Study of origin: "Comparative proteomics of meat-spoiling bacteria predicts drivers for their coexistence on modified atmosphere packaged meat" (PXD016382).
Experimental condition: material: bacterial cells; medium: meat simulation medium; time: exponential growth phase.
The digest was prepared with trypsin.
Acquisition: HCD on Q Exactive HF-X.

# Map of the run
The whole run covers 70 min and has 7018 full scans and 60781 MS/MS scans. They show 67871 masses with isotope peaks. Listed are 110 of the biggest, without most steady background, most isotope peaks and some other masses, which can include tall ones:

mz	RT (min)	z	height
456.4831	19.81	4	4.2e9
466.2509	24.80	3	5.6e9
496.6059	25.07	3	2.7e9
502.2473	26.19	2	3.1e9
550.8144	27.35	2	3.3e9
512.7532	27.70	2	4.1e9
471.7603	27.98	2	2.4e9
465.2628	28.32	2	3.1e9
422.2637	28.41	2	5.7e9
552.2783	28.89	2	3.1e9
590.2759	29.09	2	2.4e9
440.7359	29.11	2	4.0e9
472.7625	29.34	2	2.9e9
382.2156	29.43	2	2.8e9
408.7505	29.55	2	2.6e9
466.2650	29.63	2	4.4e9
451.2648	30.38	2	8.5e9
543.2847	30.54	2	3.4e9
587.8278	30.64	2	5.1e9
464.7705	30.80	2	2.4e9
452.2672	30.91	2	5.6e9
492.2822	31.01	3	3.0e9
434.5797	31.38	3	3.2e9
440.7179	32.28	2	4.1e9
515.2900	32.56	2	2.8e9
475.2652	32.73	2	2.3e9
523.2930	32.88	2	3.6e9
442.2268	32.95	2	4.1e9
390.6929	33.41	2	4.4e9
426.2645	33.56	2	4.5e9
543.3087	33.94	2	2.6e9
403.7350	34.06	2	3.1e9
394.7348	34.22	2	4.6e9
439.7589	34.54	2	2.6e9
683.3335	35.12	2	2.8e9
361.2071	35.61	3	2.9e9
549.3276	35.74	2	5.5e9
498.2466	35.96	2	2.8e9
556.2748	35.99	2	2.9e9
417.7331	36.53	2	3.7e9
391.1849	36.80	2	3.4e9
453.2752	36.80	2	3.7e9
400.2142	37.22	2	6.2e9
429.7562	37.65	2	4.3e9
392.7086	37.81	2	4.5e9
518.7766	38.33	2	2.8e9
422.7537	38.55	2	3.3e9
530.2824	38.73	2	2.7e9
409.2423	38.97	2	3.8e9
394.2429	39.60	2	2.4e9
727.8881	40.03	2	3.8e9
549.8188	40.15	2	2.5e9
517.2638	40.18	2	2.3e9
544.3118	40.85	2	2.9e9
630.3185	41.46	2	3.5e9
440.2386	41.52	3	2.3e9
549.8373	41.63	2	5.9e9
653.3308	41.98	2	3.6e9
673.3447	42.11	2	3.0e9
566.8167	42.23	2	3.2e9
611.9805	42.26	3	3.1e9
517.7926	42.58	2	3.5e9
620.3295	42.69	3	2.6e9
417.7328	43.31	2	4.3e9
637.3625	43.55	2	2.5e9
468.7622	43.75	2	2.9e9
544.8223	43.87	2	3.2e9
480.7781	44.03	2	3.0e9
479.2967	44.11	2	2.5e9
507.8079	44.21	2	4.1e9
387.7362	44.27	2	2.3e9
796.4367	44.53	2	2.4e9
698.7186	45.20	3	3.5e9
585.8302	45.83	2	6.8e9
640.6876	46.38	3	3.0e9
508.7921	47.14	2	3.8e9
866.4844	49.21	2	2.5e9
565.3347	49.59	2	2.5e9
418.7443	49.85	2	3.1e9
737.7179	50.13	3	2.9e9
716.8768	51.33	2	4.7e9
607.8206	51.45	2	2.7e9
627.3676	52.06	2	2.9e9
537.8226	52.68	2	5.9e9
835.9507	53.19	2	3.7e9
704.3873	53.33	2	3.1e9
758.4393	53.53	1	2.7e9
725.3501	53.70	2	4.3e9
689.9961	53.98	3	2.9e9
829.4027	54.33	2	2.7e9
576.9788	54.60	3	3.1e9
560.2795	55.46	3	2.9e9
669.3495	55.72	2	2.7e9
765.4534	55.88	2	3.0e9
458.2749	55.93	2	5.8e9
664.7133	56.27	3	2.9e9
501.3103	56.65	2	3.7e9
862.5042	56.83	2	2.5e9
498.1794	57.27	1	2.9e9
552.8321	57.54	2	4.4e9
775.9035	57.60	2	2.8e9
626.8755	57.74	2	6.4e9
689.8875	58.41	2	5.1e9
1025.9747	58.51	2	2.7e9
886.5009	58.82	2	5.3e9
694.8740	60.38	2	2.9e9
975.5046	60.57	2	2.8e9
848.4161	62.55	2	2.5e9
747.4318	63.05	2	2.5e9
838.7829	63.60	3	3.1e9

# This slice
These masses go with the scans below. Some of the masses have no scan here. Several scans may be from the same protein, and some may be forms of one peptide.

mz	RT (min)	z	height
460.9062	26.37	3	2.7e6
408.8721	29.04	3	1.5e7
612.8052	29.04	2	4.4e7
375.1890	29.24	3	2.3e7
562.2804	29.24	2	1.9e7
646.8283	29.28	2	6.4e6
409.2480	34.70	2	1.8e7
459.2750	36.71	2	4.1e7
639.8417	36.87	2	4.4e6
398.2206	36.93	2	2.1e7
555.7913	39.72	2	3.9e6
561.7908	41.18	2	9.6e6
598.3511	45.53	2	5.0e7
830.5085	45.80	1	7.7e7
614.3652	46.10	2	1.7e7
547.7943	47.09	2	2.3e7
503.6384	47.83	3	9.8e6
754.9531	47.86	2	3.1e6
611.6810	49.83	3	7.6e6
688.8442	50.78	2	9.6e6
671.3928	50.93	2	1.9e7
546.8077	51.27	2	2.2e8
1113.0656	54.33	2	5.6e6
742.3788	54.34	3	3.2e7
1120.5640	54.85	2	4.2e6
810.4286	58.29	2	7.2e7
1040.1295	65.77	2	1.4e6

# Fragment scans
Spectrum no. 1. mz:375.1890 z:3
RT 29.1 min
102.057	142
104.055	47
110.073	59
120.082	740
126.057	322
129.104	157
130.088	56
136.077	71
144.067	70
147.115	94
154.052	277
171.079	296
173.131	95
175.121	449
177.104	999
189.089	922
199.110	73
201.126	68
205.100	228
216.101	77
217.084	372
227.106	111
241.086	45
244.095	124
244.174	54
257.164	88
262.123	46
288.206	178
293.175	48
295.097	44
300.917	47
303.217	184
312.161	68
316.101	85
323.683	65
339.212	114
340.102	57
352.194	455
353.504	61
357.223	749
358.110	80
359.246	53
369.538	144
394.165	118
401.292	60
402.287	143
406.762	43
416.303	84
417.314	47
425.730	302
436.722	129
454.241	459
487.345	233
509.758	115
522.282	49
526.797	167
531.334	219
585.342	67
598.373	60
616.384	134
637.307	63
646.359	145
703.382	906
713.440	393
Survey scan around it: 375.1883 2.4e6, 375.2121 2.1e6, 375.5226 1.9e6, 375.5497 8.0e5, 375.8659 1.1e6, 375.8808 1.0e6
Fragment annotation:
102.057: immonium E
120.082: immonium F
175.121: y1+
177.104: int GF-CO
189.089: a2+
205.100: int GF
217.084: b2+
257.164: y4-H2O++
262.123: int GFG
303.217: y2+
323.683: y5++
352.194: y6++
402.287: y3+
425.730: y7++
454.241: y8++
509.758: y9-H2O++
531.334: y4+
646.359: y5+
703.382: y6+
Best candidate: SEGFGDEVKR - secure
From: Glutamyl-tRNA(Gln) amidotransferase subunit A (gatA, A0AB35G2T6)

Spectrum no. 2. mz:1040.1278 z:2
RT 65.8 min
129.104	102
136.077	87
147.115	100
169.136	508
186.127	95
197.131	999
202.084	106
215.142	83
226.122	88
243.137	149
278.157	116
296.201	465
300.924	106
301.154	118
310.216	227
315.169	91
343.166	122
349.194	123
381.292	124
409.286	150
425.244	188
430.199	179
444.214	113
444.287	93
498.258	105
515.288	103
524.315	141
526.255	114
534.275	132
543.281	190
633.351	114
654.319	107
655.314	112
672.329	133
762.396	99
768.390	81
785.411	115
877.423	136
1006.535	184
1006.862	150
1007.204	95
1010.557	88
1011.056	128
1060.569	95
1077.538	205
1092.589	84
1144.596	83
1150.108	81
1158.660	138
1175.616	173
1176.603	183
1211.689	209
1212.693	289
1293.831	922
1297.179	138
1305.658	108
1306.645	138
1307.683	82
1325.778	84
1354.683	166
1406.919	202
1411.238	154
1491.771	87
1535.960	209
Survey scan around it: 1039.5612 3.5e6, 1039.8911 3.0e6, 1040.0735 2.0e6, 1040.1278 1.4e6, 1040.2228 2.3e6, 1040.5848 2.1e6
Fragment annotation:
129.104: y1-H2O+
147.115: y1+
215.142: a2+
243.137: b2+
301.154: int SNV
315.169: int NVT
343.166: int NVE
430.199: int ESNV
444.214: b4+
444.287: y4+
515.288: a5+
526.255: b5-NH3+
543.281: b5+
654.319: b6-H2O+
672.329: b6+
768.390: b7-NH3+
785.411: b7+
1293.831: y12+
1406.919: y13+
1535.960: y14+
Best candidate: LESNVELPINVTIIVSPLK isolated at M+1 - probable
From: Ribosomal RNA small subunit methyltransferase E (KII88_06360, A0AB35G027)

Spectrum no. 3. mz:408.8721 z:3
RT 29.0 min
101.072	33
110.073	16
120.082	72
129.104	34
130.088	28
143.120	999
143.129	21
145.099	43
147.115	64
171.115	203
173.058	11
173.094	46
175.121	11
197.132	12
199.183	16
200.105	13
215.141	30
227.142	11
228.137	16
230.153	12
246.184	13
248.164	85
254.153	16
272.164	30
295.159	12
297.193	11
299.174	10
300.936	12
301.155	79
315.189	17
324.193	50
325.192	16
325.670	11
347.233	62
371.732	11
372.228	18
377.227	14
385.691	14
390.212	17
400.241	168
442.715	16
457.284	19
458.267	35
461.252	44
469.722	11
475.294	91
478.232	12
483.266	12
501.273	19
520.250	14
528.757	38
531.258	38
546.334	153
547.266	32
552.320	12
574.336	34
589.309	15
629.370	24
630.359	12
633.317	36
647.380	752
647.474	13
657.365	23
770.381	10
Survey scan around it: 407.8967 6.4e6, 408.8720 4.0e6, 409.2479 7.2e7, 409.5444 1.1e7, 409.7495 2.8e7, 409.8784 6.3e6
Fragment annotation:
120.082: immonium F
129.104: y1-H2O+
130.088: y1-NH3+
147.115: y1+
246.184: y2+
531.258: b5+
547.266: y5+
Best candidate: TRSEGFGDEVK - probable
From: Glutamyl-tRNA(Gln) amidotransferase subunit A (gatA, A0AB35G2T6)

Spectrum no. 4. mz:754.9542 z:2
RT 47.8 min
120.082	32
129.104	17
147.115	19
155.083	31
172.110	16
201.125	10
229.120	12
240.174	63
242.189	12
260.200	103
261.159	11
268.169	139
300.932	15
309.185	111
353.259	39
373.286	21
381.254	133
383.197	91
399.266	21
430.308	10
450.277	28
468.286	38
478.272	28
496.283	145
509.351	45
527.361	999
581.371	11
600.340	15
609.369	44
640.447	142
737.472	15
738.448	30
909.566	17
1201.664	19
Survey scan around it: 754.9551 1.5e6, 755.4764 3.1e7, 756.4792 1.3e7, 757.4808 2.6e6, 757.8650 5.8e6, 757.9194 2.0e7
Fragment annotation:
147.115: y1+
261.159: y2+
600.340: y5+
909.566: b8+
Best candidate: RLDALIVQPELNK - probable
From: Winged helix-turn-helix transcriptional regulator (KII88_09475, A0AB35G182)

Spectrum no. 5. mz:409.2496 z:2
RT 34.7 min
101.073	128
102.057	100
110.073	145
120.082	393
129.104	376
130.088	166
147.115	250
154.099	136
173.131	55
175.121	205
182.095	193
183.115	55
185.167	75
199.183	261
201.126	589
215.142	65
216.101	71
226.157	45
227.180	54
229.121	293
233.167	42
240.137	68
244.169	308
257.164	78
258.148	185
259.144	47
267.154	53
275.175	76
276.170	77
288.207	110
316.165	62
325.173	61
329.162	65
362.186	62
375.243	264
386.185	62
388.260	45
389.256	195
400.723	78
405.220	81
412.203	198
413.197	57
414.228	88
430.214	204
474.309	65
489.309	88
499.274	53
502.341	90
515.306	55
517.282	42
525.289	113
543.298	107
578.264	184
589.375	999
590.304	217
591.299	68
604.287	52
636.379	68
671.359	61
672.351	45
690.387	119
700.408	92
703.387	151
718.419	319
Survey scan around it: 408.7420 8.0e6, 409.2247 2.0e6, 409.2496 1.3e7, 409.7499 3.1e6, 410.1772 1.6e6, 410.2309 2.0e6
Fragment annotation:
102.057: immonium E
175.121: y1+
201.126: a2+
229.121: b2+
259.144: y2-NH3+
276.170: y2+
389.256: y3+
502.341: y4+
589.375: y5+
700.408: y6-H2O+
718.419: y6+
Best candidate: VESIITR - secure
From: Winged helix-turn-helix transcriptional regulator (KII88_09475, A0AB35G182)

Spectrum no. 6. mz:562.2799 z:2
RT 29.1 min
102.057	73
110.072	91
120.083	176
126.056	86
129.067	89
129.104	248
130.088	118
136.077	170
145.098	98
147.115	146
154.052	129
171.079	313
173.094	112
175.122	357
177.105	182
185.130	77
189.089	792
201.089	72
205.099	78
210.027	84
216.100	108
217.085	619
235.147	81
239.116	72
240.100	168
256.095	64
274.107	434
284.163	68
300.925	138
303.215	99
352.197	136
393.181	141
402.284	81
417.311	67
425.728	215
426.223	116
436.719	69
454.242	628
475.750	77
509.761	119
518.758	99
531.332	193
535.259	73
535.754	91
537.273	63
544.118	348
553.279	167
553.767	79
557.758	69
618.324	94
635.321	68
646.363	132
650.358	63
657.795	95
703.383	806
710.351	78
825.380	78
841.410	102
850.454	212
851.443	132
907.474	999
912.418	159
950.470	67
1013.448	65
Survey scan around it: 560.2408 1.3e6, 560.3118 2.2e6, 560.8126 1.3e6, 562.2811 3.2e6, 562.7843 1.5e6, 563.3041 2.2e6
Same neutral mass as scan 1, in a different charge state and at about the same time. The peaks in common include that scan's y2+, y3+, y4+, y5+, y6+, y6++, y7++ and y8++.
Fragment annotation:
102.057: immonium E
120.083: immonium F
175.122: y1+
177.105: int GF-CO
189.089: a2+
205.099: int GF
217.085: b2+
256.095: b3-H2O+
274.107: b3+
303.215: y2+
352.197: y6++
402.284: y3+
425.728: y7++
454.242: y8++
509.761: y9-H2O++
518.758: y9++
531.332: y4+
553.279: precursor-H2O++
553.767: precursor-NH3++
646.363: y5+
703.383: y6+
850.454: y7+
907.474: y8+
Best candidate: SEGFGDEVKR - secure
From: Glutamyl-tRNA(Gln) amidotransferase subunit A (gatA, A0AB35G2T6)

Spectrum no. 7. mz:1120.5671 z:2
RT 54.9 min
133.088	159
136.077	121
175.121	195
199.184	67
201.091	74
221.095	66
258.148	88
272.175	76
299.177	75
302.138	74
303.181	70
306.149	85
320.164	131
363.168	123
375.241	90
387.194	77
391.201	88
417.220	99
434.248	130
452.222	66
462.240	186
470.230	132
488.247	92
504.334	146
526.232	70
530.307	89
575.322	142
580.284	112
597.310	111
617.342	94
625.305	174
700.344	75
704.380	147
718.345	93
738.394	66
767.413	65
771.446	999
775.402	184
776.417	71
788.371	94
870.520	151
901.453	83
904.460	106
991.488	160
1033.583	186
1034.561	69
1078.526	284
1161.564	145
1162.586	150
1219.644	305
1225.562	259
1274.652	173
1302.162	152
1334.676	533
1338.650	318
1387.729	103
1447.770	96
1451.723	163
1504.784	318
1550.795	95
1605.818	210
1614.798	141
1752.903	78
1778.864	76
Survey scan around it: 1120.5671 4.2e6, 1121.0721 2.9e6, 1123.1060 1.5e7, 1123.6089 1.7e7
Fragment annotation:
136.077: immonium Y
175.121: y1+
221.095: b2+
299.177: int GVAA
303.181: y2+
306.149: int AAY
320.164: b3+
391.201: b4+
434.248: a5+
462.240: b5+
530.307: y4+
597.310: a6+
617.342: y5+
625.305: b6+
704.380: y6+
788.371: b7+
901.453: b8+
904.460: y8+
991.488: y9+
1078.526: y10+
1161.564: b10+
1225.562: y11+
1274.652: y12-CH4SO+
1338.650: y12+
1387.729: y13-CH4SO+
1451.723: y13+
1550.795: y14-CH4SO+
1614.798: y14+
Best candidate: YGVAAYYIIM(ox)SSEASSNLQR isolated at M+1 - probable
From: Glutamyl-tRNA(Gln) amidotransferase subunit A (gatA, A0AB35G2T6)

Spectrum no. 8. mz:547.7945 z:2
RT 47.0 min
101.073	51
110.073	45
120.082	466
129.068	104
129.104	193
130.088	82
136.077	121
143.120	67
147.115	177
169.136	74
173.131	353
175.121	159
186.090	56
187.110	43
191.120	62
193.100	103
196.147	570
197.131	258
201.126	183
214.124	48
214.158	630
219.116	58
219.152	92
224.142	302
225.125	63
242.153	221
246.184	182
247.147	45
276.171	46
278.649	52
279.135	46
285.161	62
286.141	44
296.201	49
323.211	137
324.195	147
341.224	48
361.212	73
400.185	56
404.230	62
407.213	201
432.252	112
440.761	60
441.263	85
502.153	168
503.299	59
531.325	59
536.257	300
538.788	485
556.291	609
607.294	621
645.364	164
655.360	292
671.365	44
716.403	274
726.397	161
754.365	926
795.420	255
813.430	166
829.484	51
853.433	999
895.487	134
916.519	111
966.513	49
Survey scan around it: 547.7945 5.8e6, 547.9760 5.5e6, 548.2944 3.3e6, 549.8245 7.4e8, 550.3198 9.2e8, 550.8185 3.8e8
Fragment annotation:
101.073: a1+
120.082: immonium F
175.121: y1+
191.120: int FA-CO
214.158: a2+
219.116: int FA
219.152: int VF-CO
224.142: b2-H2O+
225.125: b2-NH3+
242.153: b2+
247.147: int VF
276.171: y2+
323.211: b3-H2O+
324.195: b3-NH3+
341.224: b3+
407.213: y3+
536.257: y4+
538.788: precursor-H2O++
607.294: y5+
754.365: y6+
853.433: y7+
966.513: y8+
Best candidate: QIVFAEMTR - secure
From: Ribosomal RNA small subunit methyltransferase E (KII88_06360, A0AB35G027)
Probably mixed in: RANVDVASLANVADVK/3 at m/z 547.98, with y1+ 147.115, y2+ 246.184, y3+ 361.212, y4+ 432.252, b4+ 441.263, b5+ 556.291, y6+ 645.364, b6+ 655.360, y7+ 716.403, b7+ 726.397, b8+ 813.430, y8+ 829.484, y9+ 916.519

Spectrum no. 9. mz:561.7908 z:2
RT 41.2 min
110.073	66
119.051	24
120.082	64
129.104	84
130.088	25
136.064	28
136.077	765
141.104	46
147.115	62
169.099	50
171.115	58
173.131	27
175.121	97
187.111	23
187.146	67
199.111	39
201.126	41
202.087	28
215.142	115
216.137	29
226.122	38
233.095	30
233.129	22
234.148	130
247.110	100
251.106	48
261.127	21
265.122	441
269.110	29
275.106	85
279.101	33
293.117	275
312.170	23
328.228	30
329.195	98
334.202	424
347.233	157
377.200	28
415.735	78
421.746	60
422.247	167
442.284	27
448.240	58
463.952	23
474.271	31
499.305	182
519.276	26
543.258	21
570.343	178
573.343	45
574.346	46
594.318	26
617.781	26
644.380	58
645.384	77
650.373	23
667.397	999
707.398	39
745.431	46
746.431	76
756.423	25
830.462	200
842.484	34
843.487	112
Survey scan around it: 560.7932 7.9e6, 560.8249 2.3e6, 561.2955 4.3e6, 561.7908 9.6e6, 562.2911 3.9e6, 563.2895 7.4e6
Fragment annotation:
136.077: immonium Y
141.104: int PA-CO
169.099: int PA
171.115: int GL
175.121: y1+
226.122: int PAG
233.129: int YP-CO
261.127: int YP
265.122: a2+
275.106: b2-H2O+
293.117: b2+
312.170: y3-NH3+
329.195: y3+
334.202: y7++
415.735: y8++
442.284: y4+
499.305: y5+
570.343: y6+
650.373: y7-NH3+
667.397: y7+
830.462: y8+
Best candidate: EYYPAGLGPR - secure
From: Ribosomal RNA small subunit methyltransferase E (KII88_06360, A0AB35G027)
Probably mixed in: YDPTAVELGR/2 at m/z 560.79, with b2+ 279.101, y4+ 474.271, y5+ 573.343, y6+ 644.380, y7+ 745.431, y8+ 842.484

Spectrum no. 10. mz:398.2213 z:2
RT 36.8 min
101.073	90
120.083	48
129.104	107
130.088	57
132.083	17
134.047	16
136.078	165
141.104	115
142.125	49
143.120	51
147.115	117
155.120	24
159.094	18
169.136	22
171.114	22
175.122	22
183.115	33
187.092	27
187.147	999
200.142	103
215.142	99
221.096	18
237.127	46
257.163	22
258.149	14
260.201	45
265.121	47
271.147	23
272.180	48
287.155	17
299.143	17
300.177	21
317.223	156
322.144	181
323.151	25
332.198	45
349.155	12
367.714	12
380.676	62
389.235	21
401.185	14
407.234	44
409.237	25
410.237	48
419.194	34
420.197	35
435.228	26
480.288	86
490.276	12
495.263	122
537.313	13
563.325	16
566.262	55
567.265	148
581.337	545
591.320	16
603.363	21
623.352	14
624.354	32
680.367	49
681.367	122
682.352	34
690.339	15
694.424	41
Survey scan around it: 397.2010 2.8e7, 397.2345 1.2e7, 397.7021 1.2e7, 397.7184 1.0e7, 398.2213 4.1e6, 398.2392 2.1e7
Fragment annotation:
129.104: y1-H2O+
130.088: y1-NH3+
136.078: immonium Y
147.115: y1+
183.115: b2-H2O+
260.201: y2+
317.223: y3+
480.288: y4+
682.352: y6+
Best candidate: LSDYGIK - favoured
From: Phage protein (RAK27_08540, A0AAW9K3B5, Carnobacterium maltaromaticum), if the peptide is right

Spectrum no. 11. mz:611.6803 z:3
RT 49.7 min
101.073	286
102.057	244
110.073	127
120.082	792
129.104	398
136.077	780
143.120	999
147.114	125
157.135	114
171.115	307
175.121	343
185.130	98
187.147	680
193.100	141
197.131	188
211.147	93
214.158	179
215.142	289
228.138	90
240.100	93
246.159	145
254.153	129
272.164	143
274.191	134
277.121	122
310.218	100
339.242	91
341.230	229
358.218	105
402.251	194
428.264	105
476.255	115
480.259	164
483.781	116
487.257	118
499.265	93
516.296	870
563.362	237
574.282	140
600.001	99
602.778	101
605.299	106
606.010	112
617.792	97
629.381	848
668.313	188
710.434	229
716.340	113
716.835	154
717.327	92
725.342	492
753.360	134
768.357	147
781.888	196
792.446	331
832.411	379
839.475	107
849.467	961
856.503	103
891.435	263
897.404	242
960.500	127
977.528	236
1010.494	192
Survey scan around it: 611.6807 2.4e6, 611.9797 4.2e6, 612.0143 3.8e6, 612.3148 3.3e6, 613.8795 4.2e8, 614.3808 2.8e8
Fragment annotation:
101.073: a1+
102.057: immonium E
120.082: immonium F
136.077: immonium Y
175.121: y1+
211.147: int PL
214.158: a2+
228.138: int LN
274.191: y2+
277.121: int FE
339.242: int LKP
358.218: int PLF
402.251: y3+
483.781: b8-H2O++
487.257: int PLFE
499.265: y4-NH3+
516.296: y4+
563.362: b5-NH3+
606.010: precursor-NH3+++
629.381: y5+
710.434: b6-NH3+
792.446: y6+
839.475: b7-NH3+
849.467: y7+
856.503: b7+
960.500: y8-NH3+
977.528: y8+
Best candidate: QLKPLFEQGYLNQVR - secure
From: Winged helix-turn-helix transcriptional regulator (KII88_09475, A0AB35G182)
Probably mixed in: GITINTSHIEYETEAR/3 at m/z 611.98, with b2+ 171.115, y2+ 246.159, b3+ 272.164, y4+ 476.255, y5+ 605.299, y6+ 768.357, y7+ 897.404, y8+ 1010.494

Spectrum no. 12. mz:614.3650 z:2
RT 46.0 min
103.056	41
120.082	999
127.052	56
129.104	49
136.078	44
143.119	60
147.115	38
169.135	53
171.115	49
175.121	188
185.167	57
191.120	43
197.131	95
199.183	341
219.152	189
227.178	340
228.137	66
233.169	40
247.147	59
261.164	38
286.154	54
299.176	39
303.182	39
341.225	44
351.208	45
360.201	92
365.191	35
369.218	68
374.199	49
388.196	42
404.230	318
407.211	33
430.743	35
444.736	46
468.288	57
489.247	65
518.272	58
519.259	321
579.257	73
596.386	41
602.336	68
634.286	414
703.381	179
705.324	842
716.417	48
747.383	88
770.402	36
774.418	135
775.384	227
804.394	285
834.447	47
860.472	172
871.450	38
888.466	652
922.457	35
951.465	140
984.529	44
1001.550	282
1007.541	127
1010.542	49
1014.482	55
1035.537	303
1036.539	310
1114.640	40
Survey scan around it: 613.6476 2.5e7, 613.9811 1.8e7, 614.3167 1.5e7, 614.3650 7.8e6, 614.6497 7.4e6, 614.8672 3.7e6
Fragment annotation:
175.121: y1+
199.183: a2+
227.178: b2+
286.154: y2-NH3+
299.176: int LNA
303.182: y2+
341.225: int LLN
360.201: y3+
444.736: y8++
489.247: y4+
602.336: y5+
703.381: y6+
774.418: y7+
888.466: y8+
984.529: y9-NH3+
1001.550: y9+
1114.640: y10+
Best candidate: ILLNATLEGQR - secure
From: Winged helix-turn-helix transcriptional regulator (KII88_09475, A0AB35G182)

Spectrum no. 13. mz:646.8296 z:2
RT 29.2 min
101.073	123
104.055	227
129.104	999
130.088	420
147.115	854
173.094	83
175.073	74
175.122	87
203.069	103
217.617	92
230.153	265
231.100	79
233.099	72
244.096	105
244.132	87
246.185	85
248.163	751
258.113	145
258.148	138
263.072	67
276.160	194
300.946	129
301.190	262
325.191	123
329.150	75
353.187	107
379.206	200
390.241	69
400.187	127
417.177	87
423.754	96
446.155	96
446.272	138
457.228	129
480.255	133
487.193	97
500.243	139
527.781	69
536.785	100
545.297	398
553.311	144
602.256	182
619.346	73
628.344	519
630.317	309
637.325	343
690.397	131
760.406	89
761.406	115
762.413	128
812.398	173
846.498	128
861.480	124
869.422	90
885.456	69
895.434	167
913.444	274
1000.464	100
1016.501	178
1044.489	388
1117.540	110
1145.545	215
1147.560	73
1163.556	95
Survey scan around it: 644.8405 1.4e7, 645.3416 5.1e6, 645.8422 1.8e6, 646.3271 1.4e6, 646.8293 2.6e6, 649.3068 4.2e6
Fragment annotation:
101.073: immonium Q
104.055: immonium M
129.104: y1-H2O+
130.088: y1-NH3+
147.115: y1+
175.073: a2+
203.069: b2+
230.153: y2-H2O+
233.099: int TM
244.096: int DQ
248.163: y2+
379.206: y3+
423.754: y7++
446.155: b4+
457.228: b8++
480.255: y4+
536.785: y9-NH3++
545.297: y9++
602.256: b5+
637.325: precursor-H2O++
690.397: y6+
812.398: b7+
846.498: y7+
885.456: a8+
895.434: b8-H2O+
913.444: b8+
1016.501: a9+
1044.489: b9+
1117.540: a10+
1145.545: b10+
Best candidate: SDQDRPLTMTK isolated at M+1 - secure
From: Winged helix-turn-helix transcriptional regulator (KII88_09475, A0AB35G182)

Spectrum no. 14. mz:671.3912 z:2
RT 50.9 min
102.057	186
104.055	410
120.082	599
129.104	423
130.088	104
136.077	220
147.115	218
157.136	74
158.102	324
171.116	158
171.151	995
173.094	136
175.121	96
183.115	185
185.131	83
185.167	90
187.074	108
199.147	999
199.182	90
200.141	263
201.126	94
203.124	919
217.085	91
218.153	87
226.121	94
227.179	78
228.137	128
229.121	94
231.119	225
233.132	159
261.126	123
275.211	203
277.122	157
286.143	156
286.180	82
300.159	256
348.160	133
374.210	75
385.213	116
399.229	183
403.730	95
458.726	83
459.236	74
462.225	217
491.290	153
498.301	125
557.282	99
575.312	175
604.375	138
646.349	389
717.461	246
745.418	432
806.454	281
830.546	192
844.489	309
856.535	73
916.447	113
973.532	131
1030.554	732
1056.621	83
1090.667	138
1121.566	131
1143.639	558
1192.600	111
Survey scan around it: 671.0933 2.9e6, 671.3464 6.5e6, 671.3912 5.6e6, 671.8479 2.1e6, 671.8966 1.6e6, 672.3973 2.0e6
Fragment annotation:
102.057: immonium E
129.104: y1-H2O+
130.088: y1-NH3+
147.115: y1+
171.151: a2+
199.147: b2+
200.141: y2-H2O+
201.126: y2-NH3+
218.153: y2+
286.143: int GEV
300.159: int IGE
385.213: int GEVV
399.229: int VIGE
462.225: y4+
498.301: b5+
575.312: y5+
646.349: y6+
745.418: y7+
844.489: y8+
973.532: y9+
1030.554: y10+
1143.639: y11+
Best candidate: VVIGEVVAIDEAK - secure
From: Ribosomal RNA small subunit methyltransferase E (KII88_06360, A0AB35G027)

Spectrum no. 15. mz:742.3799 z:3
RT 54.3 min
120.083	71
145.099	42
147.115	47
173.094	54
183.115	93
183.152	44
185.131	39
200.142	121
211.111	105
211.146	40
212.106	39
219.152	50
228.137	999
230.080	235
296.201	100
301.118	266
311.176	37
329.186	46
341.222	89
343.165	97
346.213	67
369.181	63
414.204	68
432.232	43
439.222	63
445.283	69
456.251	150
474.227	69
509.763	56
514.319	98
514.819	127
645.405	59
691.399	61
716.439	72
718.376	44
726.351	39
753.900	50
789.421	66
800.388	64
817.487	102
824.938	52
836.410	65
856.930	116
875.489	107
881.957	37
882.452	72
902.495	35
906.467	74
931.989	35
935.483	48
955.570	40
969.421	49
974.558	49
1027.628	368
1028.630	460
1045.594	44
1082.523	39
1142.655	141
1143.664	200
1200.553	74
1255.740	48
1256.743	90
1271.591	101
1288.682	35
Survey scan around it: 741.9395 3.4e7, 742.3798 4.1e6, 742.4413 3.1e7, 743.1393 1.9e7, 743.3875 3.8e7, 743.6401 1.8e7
Fragment annotation:
120.083: immonium F
147.115: y1+
230.080: b2+
301.118: b3+
414.204: b4+
800.388: y15++
856.930: y16++
906.467: y17++
1200.553: y11+
1271.591: y12+
Best candidate: DNALVLNTIAGFDEKDSTSSK - probable
From: Glutamyl-tRNA(Gln) amidotransferase subunit A (gatA, A0AB35G2T6)
Probably mixed in: LNIDPLTATVVAQK/2 at m/z 741.94, with b2+ 228.137, b3+ 341.222, y3+ 346.213, y4+ 445.283, b4+ 456.251, y6+ 645.405, y7+ 716.439, y8+ 817.487, y10+ 1027.628, y11+ 1142.655, y12+ 1255.740

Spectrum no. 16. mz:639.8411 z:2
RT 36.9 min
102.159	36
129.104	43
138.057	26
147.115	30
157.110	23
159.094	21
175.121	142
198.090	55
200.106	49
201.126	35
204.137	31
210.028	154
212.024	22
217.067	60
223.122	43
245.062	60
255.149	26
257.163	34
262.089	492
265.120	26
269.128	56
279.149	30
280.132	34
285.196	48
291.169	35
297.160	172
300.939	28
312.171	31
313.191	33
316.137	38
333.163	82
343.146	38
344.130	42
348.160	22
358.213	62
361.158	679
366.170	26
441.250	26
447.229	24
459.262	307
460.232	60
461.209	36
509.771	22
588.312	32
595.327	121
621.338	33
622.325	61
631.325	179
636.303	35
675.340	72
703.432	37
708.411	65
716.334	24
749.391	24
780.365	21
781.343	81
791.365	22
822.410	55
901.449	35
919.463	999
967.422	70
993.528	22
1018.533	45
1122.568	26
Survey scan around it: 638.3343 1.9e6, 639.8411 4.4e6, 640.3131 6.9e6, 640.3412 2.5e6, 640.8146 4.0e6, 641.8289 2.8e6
Fragment annotation:
157.110: y1-H2O+
175.121: y1+
255.149: y2-NH3+
269.128: b2-NH3+
312.171: y3-NH3+
631.325: precursor-NH3++
780.365: b6+
993.528: y9+
1122.568: y10+
Best candidate: REYYPAGLGPR - probable
From: Ribosomal RNA small subunit methyltransferase E (KII88_06360, A0AB35G027)

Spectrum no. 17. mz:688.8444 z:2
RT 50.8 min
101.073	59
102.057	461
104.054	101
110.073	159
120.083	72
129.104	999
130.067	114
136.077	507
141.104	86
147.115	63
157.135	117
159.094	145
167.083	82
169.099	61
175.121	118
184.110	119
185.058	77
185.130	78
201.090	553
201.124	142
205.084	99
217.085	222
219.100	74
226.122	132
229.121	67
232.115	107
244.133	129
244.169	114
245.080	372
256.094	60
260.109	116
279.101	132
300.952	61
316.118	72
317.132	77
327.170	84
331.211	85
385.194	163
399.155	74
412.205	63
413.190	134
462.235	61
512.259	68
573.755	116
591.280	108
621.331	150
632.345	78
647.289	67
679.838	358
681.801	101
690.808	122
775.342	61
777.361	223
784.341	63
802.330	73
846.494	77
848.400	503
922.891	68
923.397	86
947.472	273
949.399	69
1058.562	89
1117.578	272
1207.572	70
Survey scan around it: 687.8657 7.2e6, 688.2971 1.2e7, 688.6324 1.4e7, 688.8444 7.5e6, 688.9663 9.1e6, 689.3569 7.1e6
Fragment annotation:
101.073: a1+
102.057: immonium E
104.054: immonium M
159.094: immonium W
175.121: y1+
232.115: a2+
260.109: b2+
317.132: b3+
412.205: b4-H2O+
413.190: b4-NH3+
462.235: y4+
512.259: b5-NH3+
591.280: y5+
679.838: precursor-H2O++
777.361: y6+
848.400: y7+
947.472: y8+
1117.578: y10+
Best candidate: QMGLVAWEESAR - secure
From: Ribosomal RNA small subunit methyltransferase E (KII88_06360, A0AB35G027)

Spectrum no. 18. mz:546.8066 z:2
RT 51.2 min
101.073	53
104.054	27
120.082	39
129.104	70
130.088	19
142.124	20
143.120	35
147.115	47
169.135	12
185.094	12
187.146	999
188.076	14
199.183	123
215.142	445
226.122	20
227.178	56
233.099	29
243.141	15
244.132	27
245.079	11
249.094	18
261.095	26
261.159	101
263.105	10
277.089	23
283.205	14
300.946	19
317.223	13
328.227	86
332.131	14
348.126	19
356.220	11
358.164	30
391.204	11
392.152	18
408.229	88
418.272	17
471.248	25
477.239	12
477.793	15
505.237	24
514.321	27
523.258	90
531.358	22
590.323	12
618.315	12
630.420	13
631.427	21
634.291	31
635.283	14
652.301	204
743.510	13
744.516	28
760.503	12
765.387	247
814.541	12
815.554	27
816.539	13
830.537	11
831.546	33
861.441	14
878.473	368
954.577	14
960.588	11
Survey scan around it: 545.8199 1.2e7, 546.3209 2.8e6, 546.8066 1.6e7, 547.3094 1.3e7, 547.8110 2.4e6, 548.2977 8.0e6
Fragment annotation:
120.082: immonium F
129.104: y1-H2O+
130.088: y1-NH3+
147.115: y1+
187.146: a2+
199.183: int LL-CO
215.142: b2+
227.178: int LL
244.132: y2-NH3+
245.079: int ED
261.159: y2+
263.105: int DF
328.227: b3+
356.220: int LIE
358.164: int IED
391.204: y3-NH3+
392.152: int EDF
408.229: y3+
471.248: int LIED
505.237: int IEDF
523.258: y4+
634.291: y5-H2O+
652.301: y5+
765.387: y6+
861.441: y7-NH3+
878.473: y7+
Best candidate: TLLIEDFNK - secure
From: Glutamyl-tRNA(Gln) amidotransferase subunit A (gatA, A0AB35G2T6)
Probably mixed in: M(ox)EALVLTGIK/2 at m/z 545.82, with b2+ 277.089, y3+ 317.223, b3+ 348.126, y4+ 418.272, y5+ 531.358, y7+ 743.510

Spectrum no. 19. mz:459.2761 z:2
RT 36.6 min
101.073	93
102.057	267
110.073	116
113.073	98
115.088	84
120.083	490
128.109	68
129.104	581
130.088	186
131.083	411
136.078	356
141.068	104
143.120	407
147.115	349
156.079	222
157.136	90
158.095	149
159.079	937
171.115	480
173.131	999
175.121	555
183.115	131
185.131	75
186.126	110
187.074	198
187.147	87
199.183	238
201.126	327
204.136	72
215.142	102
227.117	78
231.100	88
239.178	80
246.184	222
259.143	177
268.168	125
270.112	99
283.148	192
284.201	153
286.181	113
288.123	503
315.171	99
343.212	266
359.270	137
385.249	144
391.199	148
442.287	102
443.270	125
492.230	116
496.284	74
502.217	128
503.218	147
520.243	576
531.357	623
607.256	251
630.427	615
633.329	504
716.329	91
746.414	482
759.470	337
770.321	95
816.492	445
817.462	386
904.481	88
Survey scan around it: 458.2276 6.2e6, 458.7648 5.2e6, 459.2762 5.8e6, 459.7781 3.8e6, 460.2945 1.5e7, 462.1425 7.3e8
Fragment annotation:
102.057: immonium E
129.104: y1-H2O+
130.088: y1-NH3+
131.083: a2+
141.068: b2-H2O+
147.115: y1+
159.079: b2+
246.184: y2+
268.168: int ATL-H2O
270.112: b3-H2O+
286.181: int ATL
288.123: b3+
359.270: y3+
385.249: int VATL
531.357: y5+
630.427: y6+
759.470: y7+
816.492: y8+
Best candidate: TGEVATLVK - secure
From: Ribosomal RNA small subunit methyltransferase E (KII88_06360, A0AB35G027)

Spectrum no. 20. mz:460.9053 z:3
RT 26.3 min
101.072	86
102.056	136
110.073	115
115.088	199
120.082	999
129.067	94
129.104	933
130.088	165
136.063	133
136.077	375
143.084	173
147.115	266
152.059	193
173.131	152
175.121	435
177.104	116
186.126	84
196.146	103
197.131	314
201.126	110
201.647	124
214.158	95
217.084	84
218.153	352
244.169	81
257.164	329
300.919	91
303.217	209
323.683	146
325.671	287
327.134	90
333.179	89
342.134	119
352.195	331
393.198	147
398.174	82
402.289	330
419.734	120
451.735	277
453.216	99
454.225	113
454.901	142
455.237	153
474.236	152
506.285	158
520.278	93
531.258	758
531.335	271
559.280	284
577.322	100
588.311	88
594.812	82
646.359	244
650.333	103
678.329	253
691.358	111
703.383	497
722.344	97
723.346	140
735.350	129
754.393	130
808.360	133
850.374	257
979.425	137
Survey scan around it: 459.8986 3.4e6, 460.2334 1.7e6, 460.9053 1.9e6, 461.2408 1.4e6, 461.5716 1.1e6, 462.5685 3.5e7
Against scan 3, this peptide measures about 156.10 Da heavier. Shared peaks include that scan's b5+. Moved by the same mass: scan 3's y1+ to 303.217 (y2+ here), y2+ to 402.289 (y3+ here).
Fragment annotation:
102.056: immonium E
120.082: immonium F
175.121: y1+
201.647: y3++
217.084: int SE
257.164: y4-H2O++
303.217: y2+
323.683: y5++
352.195: y6++
402.289: y3+
454.901: precursor-H2O+++
455.237: precursor-H2O+++ isotope
474.236: b4+
531.258: b5+
531.335: y4+
646.359: y5+
650.333: a6+
678.329: b6+
703.383: y6+
735.350: b7+
850.374: b8+
979.425: b9+
Best candidate: TRSEGFGDEVKR - secure
From: Glutamyl-tRNA(Gln) amidotransferase subunit A (gatA, A0AB35G2T6)

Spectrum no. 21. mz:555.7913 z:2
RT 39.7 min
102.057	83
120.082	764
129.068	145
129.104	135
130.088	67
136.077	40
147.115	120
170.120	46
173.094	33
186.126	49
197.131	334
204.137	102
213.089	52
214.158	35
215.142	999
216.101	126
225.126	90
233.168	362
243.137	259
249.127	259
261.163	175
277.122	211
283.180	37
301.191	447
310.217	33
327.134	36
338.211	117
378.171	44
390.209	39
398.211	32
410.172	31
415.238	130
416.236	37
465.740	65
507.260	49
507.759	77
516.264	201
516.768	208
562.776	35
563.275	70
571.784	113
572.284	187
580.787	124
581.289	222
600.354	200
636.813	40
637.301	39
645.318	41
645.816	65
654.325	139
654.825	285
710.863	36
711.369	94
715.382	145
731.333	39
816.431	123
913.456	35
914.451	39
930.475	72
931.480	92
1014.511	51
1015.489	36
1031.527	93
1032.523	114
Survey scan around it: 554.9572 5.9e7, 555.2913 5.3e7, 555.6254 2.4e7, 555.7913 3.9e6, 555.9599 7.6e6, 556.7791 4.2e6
Fragment annotation:
102.057: immonium E
120.082: immonium F
214.158: a2+
225.126: b2-NH3+
Best candidate: QIVFAEM(ox)TR - uncertain
From: Ribosomal RNA small subunit methyltransferase E (KII88_06360, A0AB35G027), if the peptide is right

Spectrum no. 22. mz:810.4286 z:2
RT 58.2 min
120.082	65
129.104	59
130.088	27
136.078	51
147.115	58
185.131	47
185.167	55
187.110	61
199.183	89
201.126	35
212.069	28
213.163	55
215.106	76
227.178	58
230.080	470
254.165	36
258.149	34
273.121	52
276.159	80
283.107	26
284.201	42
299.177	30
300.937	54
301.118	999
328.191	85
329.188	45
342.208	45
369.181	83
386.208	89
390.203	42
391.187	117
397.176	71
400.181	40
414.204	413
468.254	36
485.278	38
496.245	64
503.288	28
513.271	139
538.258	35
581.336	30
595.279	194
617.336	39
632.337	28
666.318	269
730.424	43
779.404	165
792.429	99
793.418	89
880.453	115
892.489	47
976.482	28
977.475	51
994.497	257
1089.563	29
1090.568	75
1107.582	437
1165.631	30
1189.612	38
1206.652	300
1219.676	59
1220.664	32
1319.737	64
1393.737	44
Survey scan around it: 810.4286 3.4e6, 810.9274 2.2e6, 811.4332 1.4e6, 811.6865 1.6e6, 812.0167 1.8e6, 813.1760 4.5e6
Compared with scan 15, the neutral mass is about 605.28 Da lighter. Shared peaks include scan 15's b2+, b3+, b4+ and y1+. Moved by the same mass: scan 15's y11+ to 595.279 (y5+ here), y12+ to 666.318 (y6+ here).
Fragment annotation:
120.082: immonium F
129.104: y1-H2O+
130.088: y1-NH3+
147.115: y1+
185.131: int AL
185.167: int LV-CO
212.069: b2-H2O+
213.163: int LV
230.080: b2+
258.149: y2-H2O+
273.121: a3+
276.159: y2+
283.107: b3-H2O+
284.201: int ALV
299.177: int NAL
301.118: b3+
329.188: int LNT
386.208: a4+
390.203: y7++
391.187: y3+
397.176: b4-NH3+
414.204: b4+
485.278: a5+
496.245: b5-NH3+
513.271: b5+
538.258: y4+
595.279: y5+
666.318: y6+
779.404: y7+
880.453: y8+
976.482: y9-H2O+
977.475: y9-NH3+
994.497: y9+
1089.563: y10-H2O+
1107.582: y10+
1206.652: y11+
1319.737: y12+
Best candidate: DNALVLNTIAGFDEK - secure
From: Glutamyl-tRNA(Gln) amidotransferase subunit A (gatA, A0AB35G2T6)

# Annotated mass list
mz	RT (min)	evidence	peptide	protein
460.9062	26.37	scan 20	TRSEGFGDEVKR	gatA
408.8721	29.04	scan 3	TRSEGFGDEVK	gatA
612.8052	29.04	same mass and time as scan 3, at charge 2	TRSEGFGDEVK	gatA
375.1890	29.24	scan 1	SEGFGDEVKR	gatA
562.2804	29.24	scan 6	SEGFGDEVKR	gatA
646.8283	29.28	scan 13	SDQDRPLTMTK isolated at M+1	Winged helix-turn-helix transcriptional regulator (A0AB35G182)
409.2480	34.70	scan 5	VESIITR	Winged helix-turn-helix transcriptional regulator (A0AB35G182)
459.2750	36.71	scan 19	TGEVATLVK	Ribosomal RNA small subunit methyltransferase E (A0AB35G027)
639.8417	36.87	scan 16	REYYPAGLGPR	Ribosomal RNA small subunit methyltransferase E (A0AB35G027)
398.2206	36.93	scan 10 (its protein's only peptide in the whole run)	LSDYGIK (uncertain)	Phage protein (A0AAW9K3B5), if the peptide is right (rests on one peptide)
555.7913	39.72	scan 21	QIVFAEM(ox)TR (uncertain)	Ribosomal RNA small subunit methyltransferase E (A0AB35G027), if the peptide is right
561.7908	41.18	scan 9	EYYPAGLGPR	Ribosomal RNA small subunit methyltransferase E (A0AB35G027)
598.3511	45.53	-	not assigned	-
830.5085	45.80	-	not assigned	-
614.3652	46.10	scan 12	ILLNATLEGQR	Winged helix-turn-helix transcriptional regulator (A0AB35G182)
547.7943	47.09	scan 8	QIVFAEMTR	Ribosomal RNA small subunit methyltransferase E (A0AB35G027)
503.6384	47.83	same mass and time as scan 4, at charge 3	RLDALIVQPELNK	Winged helix-turn-helix transcriptional regulator (A0AB35G182)
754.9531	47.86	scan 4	RLDALIVQPELNK	Winged helix-turn-helix transcriptional regulator (A0AB35G182)
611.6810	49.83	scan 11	QLKPLFEQGYLNQVR	Winged helix-turn-helix transcriptional regulator (A0AB35G182)
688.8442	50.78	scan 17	QMGLVAWEESAR	Ribosomal RNA small subunit methyltransferase E (A0AB35G027)
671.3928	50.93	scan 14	VVIGEVVAIDEAK	Ribosomal RNA small subunit methyltransferase E (A0AB35G027)
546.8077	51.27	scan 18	TLLIEDFNK	gatA
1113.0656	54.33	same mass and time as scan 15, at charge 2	DNALVLNTIAGFDEKDSTSSK	gatA
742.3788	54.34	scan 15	DNALVLNTIAGFDEKDSTSSK	gatA
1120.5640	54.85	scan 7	YGVAAYYIIM(ox)SSEASSNLQR isolated at M+1	gatA
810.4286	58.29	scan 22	DNALVLNTIAGFDEK	gatA
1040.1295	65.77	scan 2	LESNVELPINVTIIVSPLK isolated at M+1	Ribosomal RNA small subunit methyltransferase E (A0AB35G027)

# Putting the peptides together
- Scans 1, 3, 6, 7, 15, 18, 20 and 22: 7 peptides of Glutamyl-tRNA(Gln) amidotransferase subunit A (gatA, A0AB35G2T6). These scans cover residues 221-241, 303-322, 345-356 and 382-390 of its 488 residues.
- Scans 2, 8, 9, 14, 16, 17 and 19: 7 peptides of Ribosomal RNA small subunit methyltransferase E (KII88_06360, A0AB35G027). These scans cover residues 48-60, 69-87, 105-113, 162-182 and 214-224 of its 247 residues. Scan 21 may belong here too.
- Scans 4, 5, 11, 12 and 13: 5 peptides of Winged helix-turn-helix transcriptional regulator (KII88_09475, A0AB35G182). These scans cover residues 48-58, 73-87, 95-112 and 139-151 of its 154 residues.